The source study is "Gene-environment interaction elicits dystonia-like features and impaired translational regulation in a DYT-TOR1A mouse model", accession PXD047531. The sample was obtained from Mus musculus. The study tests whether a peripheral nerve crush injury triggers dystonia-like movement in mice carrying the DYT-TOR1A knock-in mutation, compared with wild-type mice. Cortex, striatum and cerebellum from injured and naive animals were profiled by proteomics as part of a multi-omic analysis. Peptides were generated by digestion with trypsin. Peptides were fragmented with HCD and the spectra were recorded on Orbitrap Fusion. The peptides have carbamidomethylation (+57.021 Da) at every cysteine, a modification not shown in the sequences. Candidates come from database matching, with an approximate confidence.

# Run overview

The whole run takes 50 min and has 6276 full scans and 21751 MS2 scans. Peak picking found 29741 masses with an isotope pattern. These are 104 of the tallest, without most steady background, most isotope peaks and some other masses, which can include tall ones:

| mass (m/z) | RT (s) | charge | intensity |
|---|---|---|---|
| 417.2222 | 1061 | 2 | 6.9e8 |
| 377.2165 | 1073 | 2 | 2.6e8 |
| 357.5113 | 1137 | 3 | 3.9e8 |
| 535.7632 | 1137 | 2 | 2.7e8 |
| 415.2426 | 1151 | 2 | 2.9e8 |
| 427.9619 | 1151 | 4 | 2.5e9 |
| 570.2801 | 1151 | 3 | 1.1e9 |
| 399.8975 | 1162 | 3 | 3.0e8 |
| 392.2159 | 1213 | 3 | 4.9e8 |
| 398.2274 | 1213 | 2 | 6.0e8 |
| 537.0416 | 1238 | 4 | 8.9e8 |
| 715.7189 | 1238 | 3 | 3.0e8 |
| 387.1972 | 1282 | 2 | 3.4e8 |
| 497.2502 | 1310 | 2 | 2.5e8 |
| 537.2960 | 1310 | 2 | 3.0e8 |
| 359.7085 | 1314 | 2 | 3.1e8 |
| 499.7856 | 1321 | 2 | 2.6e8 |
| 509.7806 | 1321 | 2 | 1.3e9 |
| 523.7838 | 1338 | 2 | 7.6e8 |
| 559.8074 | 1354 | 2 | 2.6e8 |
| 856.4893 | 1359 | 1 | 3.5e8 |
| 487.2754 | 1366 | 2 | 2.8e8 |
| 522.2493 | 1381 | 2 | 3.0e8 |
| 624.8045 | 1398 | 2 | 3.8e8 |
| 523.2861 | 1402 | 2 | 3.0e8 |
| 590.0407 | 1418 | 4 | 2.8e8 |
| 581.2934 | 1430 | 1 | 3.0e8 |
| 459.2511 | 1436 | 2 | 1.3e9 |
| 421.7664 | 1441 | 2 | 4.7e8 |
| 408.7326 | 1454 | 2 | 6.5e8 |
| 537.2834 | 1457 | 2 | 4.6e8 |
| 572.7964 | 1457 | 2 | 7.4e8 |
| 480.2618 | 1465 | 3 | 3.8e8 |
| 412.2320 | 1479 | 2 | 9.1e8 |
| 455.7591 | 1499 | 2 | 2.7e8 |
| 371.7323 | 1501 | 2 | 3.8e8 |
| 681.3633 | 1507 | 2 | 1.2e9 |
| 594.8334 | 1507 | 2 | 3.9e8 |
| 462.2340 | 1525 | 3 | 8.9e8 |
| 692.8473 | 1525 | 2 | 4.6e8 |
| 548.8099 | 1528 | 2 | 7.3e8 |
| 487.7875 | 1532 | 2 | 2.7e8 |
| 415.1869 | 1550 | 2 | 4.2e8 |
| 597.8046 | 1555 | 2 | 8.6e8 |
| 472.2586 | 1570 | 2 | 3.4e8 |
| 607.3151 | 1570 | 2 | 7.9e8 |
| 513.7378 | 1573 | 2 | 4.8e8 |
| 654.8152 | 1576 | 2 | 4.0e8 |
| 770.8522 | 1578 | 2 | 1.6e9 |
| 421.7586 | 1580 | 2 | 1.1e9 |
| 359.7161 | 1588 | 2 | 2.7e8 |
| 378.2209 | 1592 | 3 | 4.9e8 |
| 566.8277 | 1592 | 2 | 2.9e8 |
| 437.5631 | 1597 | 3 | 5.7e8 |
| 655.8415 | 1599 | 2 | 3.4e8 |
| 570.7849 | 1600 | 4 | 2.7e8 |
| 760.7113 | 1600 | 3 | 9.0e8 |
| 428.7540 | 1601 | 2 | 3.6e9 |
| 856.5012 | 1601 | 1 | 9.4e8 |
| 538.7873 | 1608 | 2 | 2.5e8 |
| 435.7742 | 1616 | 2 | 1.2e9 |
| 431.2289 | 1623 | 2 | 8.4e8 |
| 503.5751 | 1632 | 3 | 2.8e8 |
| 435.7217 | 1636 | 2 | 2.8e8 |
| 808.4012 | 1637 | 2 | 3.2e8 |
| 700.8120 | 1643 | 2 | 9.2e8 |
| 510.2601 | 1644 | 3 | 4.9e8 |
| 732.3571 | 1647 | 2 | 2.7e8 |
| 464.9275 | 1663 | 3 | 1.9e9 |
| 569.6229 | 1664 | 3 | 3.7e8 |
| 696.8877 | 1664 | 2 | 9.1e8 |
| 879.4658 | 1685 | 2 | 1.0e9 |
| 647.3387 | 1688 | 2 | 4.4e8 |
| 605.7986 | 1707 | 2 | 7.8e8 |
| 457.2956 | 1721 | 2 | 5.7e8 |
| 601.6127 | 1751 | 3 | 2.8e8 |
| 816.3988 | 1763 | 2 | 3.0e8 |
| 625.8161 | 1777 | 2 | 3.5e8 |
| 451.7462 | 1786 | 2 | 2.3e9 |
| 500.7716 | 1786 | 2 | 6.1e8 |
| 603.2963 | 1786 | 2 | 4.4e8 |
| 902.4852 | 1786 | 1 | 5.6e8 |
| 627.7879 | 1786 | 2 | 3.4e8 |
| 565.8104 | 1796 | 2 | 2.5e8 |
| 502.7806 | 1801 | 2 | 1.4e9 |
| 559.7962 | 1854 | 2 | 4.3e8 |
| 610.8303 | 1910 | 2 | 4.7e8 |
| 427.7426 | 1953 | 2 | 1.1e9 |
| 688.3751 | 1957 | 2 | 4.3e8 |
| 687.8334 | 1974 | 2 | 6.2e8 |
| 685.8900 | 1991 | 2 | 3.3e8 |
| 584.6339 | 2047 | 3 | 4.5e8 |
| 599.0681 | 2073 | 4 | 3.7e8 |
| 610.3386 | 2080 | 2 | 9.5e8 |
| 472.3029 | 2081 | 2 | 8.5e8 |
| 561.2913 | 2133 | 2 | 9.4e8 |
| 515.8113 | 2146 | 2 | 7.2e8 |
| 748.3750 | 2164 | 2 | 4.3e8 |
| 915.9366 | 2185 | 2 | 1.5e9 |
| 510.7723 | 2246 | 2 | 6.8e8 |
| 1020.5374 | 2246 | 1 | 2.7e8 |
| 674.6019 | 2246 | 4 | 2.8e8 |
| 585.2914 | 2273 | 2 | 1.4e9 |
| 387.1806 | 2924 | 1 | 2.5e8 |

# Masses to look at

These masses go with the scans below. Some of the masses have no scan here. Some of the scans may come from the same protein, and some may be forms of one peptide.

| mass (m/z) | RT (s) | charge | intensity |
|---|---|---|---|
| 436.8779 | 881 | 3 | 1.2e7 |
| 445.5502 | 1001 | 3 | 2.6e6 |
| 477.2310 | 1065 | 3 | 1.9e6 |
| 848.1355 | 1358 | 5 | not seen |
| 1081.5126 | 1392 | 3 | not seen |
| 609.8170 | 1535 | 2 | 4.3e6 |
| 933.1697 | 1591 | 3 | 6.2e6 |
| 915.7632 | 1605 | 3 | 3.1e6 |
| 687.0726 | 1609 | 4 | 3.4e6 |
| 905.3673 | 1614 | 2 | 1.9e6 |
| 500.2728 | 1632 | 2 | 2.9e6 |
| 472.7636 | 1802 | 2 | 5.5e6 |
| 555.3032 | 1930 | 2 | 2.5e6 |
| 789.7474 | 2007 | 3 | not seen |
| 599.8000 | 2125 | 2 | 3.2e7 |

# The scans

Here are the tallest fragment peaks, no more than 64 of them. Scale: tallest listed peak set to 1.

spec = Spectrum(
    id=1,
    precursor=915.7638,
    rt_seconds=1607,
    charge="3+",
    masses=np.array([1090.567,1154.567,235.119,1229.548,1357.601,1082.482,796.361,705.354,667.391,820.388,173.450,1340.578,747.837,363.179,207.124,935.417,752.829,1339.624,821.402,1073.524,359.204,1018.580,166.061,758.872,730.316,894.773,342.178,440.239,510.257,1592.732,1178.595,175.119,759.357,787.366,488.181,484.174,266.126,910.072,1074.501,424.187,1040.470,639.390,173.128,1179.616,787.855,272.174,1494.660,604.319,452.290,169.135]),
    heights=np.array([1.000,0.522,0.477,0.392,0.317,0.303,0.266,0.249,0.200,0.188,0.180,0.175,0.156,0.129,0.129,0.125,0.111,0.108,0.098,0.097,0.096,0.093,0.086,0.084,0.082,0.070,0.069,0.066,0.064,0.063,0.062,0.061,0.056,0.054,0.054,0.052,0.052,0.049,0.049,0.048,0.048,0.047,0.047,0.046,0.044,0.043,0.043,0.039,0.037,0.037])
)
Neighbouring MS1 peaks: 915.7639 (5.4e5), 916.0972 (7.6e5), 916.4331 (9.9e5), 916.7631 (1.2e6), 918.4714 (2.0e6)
Hits:
#1 RVPVSQPGM(ox)ADPHQFFDDTSSAPSR	secure
Matched peaks:
  175.119 y1
  207.124 internal-PH-CO
  235.119 internal-PH
  266.126 internal-HQ
  342.178 y3-NH3
  359.204 y3
  363.179 internal-PHQ
  488.181 internal-PGM(ox)AD
  667.391 b6
  705.354 y7
  747.837 y13++
  758.872 b14++
  787.366 y14-H2O++
  787.855 y14-NH3++
  796.361 y14++
  820.388 y8
  935.417 y9
  1082.482 y10
  1090.567 b11-CH4SO
  1154.567 b11
  1229.548 y11
  1340.578 y12-NH3
  1357.601 y12
  1494.660 y13

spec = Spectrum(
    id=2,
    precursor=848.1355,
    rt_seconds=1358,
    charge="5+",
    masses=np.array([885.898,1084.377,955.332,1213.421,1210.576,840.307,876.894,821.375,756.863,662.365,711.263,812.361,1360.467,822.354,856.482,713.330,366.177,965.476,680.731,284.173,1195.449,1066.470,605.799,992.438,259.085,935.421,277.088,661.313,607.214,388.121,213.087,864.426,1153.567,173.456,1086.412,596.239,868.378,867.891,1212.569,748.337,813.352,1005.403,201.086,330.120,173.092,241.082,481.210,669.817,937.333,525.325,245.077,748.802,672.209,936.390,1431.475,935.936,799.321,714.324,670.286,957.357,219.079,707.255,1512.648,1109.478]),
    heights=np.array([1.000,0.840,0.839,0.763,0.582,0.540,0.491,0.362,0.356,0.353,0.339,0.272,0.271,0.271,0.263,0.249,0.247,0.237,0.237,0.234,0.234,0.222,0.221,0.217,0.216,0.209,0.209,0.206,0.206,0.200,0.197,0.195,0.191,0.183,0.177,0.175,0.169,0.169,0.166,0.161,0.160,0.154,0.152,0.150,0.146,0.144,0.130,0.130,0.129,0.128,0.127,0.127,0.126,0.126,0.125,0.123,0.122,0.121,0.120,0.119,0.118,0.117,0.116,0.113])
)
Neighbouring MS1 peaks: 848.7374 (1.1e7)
Hits:
#1 DLHDDDEDEEM(ox)AETADGDSM(ox)NVEESSQGSTTSDHLQHK	secure
Matched peaks:
  173.092 internal-TA
  201.086 internal-AE
  219.079 internal-M(ox)A
  245.077 internal-DE
  277.088 internal-EM(ox)
  284.173 y2
  366.177 b3
  481.210 b4
  596.239 b5
  605.799 y11++
  607.214 b10++
  661.313 y12-NH3++
  662.365 y5
  669.817 y12++
  680.731 b11++
  707.255 b12-H2O++
  711.263 b6
  713.330 y13++
  748.337 y14-NH3++
  756.863 y14++
  812.361 y15-H2O++
  821.375 y15++
  840.307 b7
  864.426 y7
  876.894 y16-H2O++
  885.898 y16++
  935.421 y17++
  937.333 b8-H2O
  955.332 b8
  965.476 y8
  992.438 y18++
  1084.377 b9
  1109.478 y20++
  1153.567 y10
  1210.576 y11
  1213.421 b10
  1360.467 b11
  1431.475 b12
  1512.648 y28++

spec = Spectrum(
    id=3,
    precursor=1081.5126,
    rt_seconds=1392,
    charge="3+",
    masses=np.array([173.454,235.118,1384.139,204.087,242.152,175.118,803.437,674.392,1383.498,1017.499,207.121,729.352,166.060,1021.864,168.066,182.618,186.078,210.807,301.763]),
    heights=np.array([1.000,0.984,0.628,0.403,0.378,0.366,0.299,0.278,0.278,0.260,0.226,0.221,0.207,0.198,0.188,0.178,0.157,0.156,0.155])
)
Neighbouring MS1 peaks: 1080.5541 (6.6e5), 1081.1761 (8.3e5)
Hits: unidentified

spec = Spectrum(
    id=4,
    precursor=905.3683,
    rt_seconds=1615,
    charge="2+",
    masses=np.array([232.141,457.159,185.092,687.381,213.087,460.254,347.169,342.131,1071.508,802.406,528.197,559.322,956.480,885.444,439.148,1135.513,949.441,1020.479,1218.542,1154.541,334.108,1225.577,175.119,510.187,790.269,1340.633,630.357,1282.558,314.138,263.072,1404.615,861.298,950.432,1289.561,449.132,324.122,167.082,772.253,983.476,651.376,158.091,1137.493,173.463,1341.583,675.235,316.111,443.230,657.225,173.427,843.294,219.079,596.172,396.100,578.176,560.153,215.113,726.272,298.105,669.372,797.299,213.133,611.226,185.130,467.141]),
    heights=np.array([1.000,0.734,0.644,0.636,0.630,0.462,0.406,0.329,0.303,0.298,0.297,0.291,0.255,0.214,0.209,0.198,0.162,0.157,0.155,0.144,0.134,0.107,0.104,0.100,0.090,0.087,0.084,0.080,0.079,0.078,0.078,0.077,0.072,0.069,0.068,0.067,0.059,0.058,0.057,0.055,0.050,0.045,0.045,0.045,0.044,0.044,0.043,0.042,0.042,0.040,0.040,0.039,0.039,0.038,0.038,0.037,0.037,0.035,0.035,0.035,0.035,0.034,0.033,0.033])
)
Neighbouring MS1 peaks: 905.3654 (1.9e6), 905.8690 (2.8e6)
Hits: unassigned

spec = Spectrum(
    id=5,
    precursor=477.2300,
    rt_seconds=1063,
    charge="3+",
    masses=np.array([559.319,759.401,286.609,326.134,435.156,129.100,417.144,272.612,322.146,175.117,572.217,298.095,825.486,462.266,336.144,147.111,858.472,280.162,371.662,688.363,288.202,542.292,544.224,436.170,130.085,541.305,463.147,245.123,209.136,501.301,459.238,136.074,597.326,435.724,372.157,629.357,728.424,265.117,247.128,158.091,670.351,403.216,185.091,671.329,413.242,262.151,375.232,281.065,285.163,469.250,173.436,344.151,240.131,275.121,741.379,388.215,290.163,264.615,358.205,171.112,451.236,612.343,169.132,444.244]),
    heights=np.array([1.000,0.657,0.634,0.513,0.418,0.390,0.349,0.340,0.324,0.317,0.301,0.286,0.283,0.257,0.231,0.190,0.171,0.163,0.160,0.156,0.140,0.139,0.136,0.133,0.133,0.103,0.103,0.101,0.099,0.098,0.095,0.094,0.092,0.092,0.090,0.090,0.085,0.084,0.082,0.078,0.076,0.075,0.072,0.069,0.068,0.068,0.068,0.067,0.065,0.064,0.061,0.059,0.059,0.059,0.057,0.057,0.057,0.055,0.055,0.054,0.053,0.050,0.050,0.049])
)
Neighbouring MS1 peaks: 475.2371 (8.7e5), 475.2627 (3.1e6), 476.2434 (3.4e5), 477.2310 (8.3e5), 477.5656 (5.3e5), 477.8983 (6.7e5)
Hits:
#1 HCHHVAEPSLSR	secure
Matched peaks:
  158.091 y1-NH3
  171.112 internal-VA
  175.117 y1
  185.091 internal-PS
  245.123 y2-NH3
  262.151 y2
  280.162 y5++
  286.609 b4++
  298.095 b2
  336.144 b5++
  358.205 y3-NH3
  371.662 b6++
  375.232 y3
  417.144 b3-H2O
  435.156 b3
  462.266 y4
  541.305 y5-H2O
  542.292 y5-NH3
  559.319 y5
  572.217 b4
  670.351 y6-H2O
  671.329 y6-NH3
  688.363 y6
  741.379 y7-H2O
  759.401 y7
  858.472 y8

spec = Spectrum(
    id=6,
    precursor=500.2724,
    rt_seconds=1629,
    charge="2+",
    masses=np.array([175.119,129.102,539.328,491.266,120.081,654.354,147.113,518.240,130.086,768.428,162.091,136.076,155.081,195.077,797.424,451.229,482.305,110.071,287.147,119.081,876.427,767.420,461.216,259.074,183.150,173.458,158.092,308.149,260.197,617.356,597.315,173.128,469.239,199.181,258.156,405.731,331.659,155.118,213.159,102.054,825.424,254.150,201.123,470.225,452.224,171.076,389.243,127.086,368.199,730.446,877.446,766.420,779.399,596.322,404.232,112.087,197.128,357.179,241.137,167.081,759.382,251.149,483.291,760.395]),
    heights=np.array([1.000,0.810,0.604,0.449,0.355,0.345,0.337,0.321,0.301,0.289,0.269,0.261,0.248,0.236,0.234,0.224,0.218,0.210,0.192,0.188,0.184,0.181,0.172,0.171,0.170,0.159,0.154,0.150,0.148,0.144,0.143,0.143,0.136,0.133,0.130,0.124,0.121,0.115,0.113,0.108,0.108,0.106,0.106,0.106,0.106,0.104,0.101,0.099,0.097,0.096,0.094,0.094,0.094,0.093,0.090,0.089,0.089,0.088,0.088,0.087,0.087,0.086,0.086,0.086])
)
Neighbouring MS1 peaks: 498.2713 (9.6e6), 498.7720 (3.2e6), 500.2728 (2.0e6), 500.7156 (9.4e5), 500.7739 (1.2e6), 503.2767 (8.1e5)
Hits:
#1 (ac)-FRDGPPLR	probable
Matched peaks:
  112.087 imm(R-NH3)
  120.081 imm(F)
  158.092 y1-NH3
  162.091 a1
  175.119 y1
  308.149 b5++
  405.731 y7++
  461.216 b3
  482.305 y4
  491.266 prec-H2O++
  518.240 b4
  539.328 y5
  654.354 y6
  797.424 a7
  825.424 b7

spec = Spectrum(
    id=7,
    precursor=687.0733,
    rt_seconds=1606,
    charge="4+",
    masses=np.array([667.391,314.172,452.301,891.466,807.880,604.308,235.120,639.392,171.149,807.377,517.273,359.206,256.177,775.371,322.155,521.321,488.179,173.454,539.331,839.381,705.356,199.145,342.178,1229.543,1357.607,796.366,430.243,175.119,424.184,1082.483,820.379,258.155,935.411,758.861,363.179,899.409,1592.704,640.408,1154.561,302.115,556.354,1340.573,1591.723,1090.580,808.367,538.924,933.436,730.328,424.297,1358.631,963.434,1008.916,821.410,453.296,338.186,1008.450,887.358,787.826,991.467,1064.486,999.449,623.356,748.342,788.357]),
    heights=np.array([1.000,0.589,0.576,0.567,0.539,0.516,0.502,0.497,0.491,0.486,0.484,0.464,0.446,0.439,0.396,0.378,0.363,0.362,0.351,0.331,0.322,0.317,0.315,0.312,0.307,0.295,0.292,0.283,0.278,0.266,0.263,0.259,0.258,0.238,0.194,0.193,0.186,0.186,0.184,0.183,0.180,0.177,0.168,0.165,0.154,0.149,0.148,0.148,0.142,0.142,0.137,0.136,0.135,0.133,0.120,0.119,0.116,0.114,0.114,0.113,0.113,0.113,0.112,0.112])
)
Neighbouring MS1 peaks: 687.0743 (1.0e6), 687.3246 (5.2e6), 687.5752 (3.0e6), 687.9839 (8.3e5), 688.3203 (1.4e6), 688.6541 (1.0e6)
Same neutral mass as scan 1, at another charge and at about the same time. Recurring here: that scan's y3, y7, y8, y9, y10, y11, y12 and y14++.
Hits:
#1 RVPVSQPGM(ox)ADPHQFFDDTSSAPSR	secure
Matched peaks:
  175.119 y1
  235.120 internal-PH
  256.177 b2
  342.178 y3-NH3
  359.206 y3
  363.179 internal-PHQ
  430.243 y4
  452.301 b4
  488.179 internal-PGM(ox)AD
  517.273 y5
  521.321 b5-H2O
  539.331 b5
  604.308 y6
  639.392 a6
  667.391 b6
  705.356 y7
  758.861 b14++
  796.366 y14++
  820.379 y8
  935.411 y9
  1082.483 y10
  1154.561 b11
  1229.543 y11
  1340.573 y12-NH3
  1357.607 y12
  1591.723 y14

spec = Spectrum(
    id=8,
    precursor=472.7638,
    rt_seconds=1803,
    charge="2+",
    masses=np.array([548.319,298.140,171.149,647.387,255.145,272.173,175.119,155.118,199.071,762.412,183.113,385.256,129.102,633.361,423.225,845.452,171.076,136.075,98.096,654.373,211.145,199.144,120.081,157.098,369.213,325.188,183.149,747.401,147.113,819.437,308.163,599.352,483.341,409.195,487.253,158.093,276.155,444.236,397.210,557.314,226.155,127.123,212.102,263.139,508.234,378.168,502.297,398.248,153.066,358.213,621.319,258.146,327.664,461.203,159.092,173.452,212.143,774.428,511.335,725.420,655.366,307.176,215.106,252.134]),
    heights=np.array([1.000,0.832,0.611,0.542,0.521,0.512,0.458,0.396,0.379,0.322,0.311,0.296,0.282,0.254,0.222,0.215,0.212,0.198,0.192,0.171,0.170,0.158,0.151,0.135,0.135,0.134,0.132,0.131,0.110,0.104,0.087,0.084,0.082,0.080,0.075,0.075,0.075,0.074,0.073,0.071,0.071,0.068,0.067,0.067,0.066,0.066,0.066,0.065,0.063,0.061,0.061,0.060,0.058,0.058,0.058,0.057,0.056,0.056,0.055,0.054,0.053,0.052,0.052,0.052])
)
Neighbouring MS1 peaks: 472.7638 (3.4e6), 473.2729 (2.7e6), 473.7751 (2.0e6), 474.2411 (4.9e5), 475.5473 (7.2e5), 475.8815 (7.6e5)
Hits:
#1 (+26)-VGDVYIPR	probable
Matched peaks:
  98.096 a1
  136.075 imm(Y)
  155.118 a2
  158.093 y1-NH3
  175.119 y1
  183.113 b2
  183.149 internal-IP-CO
  211.145 internal-IP
  255.145 y2-NH3
  263.139 internal-VY
  272.173 y2
  298.140 b3
  369.213 a4
  378.168 internal-DVY
  385.256 y3
  397.210 b4
  548.319 y4
  647.387 y5
  762.412 y6
  819.437 y7

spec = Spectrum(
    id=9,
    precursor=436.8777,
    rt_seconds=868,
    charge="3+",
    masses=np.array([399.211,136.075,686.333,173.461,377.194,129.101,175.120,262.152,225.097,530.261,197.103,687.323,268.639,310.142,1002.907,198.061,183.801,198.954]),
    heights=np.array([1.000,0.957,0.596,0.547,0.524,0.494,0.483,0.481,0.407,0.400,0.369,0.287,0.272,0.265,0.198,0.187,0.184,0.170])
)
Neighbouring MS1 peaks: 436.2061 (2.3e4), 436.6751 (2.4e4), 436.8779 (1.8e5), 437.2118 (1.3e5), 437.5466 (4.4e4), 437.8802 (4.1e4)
Hits:
#1 YGRPPDSHHSR	secure
Matched peaks:
  136.075 imm(Y)
  175.120 y1
  197.103 internal-SH-CO
  225.097 internal-SH
  262.152 y2
  268.639 y4++
  310.142 internal-PPD
  377.194 b3
  399.211 y3
  686.333 b6

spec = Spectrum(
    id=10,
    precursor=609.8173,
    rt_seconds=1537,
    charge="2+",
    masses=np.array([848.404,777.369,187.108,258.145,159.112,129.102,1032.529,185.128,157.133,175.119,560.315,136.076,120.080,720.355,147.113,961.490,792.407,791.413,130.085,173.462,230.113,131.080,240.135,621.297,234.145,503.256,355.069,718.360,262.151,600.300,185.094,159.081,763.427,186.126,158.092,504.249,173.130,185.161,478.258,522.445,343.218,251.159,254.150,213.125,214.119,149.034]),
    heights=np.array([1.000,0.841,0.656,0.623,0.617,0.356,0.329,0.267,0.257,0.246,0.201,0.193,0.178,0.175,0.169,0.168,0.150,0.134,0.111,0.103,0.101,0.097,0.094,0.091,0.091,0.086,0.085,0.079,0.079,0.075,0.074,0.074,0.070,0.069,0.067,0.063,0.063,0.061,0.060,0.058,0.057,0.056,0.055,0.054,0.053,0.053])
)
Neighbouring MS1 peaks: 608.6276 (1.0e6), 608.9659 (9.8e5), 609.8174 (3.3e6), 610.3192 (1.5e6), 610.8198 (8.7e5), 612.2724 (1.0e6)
Hits:
#1 SVALAGCGQLSR	secure
Matched peaks:
  157.133 internal-AL-CO
  158.092 y1-NH3
  159.112 a2
  175.119 y1
  185.128 internal-AL
  187.108 b2
  240.135 b3-H2O
  258.145 b3
  262.151 y2
  560.315 y5
  777.369 y7
  848.404 y8
  961.490 y9
  1032.529 y10

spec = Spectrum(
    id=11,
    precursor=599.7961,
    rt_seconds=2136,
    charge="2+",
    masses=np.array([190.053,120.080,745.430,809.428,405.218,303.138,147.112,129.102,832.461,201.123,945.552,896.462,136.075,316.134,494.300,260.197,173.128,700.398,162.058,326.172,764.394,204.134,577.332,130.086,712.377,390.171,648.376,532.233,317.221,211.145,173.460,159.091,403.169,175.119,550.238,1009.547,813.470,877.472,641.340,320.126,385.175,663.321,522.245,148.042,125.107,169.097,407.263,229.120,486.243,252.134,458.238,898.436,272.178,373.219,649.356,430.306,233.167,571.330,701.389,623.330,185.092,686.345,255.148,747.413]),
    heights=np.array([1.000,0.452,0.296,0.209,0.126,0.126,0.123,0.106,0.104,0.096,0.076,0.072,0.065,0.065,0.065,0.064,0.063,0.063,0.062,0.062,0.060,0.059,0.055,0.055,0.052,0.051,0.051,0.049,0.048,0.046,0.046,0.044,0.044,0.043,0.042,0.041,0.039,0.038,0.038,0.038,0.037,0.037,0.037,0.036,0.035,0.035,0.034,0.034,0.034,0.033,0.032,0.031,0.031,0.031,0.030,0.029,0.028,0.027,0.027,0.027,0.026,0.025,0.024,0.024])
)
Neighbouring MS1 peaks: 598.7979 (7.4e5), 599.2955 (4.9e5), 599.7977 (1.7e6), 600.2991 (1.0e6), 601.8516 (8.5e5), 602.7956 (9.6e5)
Hits:
#1 (ac)-M(ox)LSPAM(ox)SFLK	secure
Matched peaks:
  120.080 imm(F)
  129.102 y1-H2O
  130.086 y1-NH3
  147.112 y1
  162.058 a1
  169.097 internal-PA
  173.128 internal-LS-CO
  185.092 internal-SP
  190.053 b1
  201.123 internal-LS
  260.197 y2
  303.138 b2
  316.134 internal-PAM(ox)
  326.172 b3-CH4SO
  373.219 y7-CH4SO++
  390.171 b3
  403.169 internal-SPAM(ox)
  405.218 y7++
  407.263 y3
  494.300 y4
  550.238 internal-PAM(ox)SF
  623.330 y5-H2O
  641.340 y5
  648.376 y6-CH4SO
  663.321 internal-PAM(ox)SFL
  712.377 y6
  745.430 y7-CH4SO
  809.428 y7
  832.461 y8-CH4SO
  896.462 y8
  1009.547 y9

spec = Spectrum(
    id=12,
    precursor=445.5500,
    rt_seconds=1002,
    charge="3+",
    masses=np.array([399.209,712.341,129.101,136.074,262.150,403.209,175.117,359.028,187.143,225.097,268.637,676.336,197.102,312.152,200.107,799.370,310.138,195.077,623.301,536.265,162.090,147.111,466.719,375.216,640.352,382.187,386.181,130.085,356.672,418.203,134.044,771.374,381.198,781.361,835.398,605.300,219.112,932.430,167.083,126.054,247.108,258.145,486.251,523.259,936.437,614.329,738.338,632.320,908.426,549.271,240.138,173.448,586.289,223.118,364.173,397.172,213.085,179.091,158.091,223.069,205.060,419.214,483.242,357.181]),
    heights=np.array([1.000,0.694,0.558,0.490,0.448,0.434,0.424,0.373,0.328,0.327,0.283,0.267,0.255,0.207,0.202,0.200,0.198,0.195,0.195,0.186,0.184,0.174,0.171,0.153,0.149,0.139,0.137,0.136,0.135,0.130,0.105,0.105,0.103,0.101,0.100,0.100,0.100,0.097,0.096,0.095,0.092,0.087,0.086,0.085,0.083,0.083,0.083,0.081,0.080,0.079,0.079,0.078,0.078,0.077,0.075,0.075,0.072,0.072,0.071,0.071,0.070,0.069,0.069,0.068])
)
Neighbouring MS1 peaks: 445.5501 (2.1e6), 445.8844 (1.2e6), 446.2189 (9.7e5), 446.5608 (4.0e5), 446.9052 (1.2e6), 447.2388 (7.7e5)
Relative to scan 9, this peptide measures about 26.02 Da heavier. The peaks in common include that scan's y1, y2, y3 and y4++. Moved by the same mass: scan 9's b3 to 403.209, b6 to 712.341.
Hits:
#1 (+26)-YGRPPDSHHSR	probable
Matched peaks:
  136.074 imm(Y)
  158.091 y1-NH3
  162.090 a1
  175.117 y1
  197.102 internal-SH-CO
  200.107 y3++
  213.085 internal-PD
  219.112 a2
  225.097 internal-SH
  247.108 b2
  262.150 y2
  268.637 y4++
  310.138 internal-PPD
  312.152 y5++
  356.672 b6++
  375.216 a3
  381.198 y3-H2O
  382.187 y3-NH3
  386.181 b3-NH3
  397.172 internal-PPDS
  399.209 y3
  403.209 b3
  466.719 y8++
  483.242 b4-NH3
  536.265 y4
  605.300 y5-H2O
  623.301 y5
  712.341 b6
  738.338 y6
  771.374 a7
  781.361 b7-H2O
  799.370 b7
  932.430 y8
  936.437 b8

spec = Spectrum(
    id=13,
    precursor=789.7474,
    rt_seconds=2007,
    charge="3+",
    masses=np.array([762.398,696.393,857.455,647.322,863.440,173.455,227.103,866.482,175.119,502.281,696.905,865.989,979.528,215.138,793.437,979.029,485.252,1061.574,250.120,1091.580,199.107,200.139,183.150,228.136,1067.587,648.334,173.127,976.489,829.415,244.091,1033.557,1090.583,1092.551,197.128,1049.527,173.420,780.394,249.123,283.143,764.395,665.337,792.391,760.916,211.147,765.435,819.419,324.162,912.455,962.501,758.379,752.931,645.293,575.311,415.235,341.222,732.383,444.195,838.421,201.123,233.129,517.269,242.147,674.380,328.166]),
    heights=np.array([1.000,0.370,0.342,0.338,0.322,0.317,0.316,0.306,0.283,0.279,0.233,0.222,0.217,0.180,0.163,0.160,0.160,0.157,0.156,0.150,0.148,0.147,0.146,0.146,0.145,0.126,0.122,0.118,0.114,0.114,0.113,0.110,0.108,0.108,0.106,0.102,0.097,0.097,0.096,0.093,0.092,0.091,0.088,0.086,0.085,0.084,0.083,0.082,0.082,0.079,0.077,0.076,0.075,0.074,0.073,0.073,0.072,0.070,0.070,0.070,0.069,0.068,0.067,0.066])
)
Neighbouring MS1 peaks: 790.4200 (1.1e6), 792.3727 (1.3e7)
Hits: no reliable match

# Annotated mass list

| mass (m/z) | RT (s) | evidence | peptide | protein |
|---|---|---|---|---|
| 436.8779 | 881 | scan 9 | YGRPPDSHHSR | Srsf2 |
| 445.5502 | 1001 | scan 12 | (+26)-YGRPPDSHHSR | Srsf2 |
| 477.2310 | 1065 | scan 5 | HCHHVAEPSLSR | Fbxl15 |
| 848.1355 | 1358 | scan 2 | DLHDDDEDEEM(ox)AETADGDSM(ox)NVEESSQGSTTSDHLQHK | Ppp1r2 |
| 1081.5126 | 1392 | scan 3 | unlabelled | - |
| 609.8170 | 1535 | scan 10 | SVALAGCGQLSR | Fbxl15 |
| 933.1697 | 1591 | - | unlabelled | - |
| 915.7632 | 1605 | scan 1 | RVPVSQPGM(ox)ADPHQFFDDTSSAPSR | Yif1b |
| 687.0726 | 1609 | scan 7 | RVPVSQPGM(ox)ADPHQFFDDTSSAPSR | Yif1b |
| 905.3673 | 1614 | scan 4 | unlabelled | - |
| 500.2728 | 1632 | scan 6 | (ac)-FRDGPPLR | Eif4h |
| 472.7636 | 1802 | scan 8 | (+26)-VGDVYIPR | Srsf2 |
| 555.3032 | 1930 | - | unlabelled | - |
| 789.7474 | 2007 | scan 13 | unlabelled | - |
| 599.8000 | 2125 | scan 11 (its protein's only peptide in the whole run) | (ac)-M(ox)LSPAM(ox)SFLK | Icln (rests on one peptide) |

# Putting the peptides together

- Scans 5 and 10: 2 peptides of F-box/LRR-repeat protein 15 (Fbxl15, Q91W61). These scans cover residues 118-129 and 254-265 of its 300 residues.
- Scans 8, 9 and 12: 2 peptides of Serine/arginine-rich splicing factor 2 (Srsf2, Q62093). These scans cover residues 40-47 and 92-102 of its 221 residues.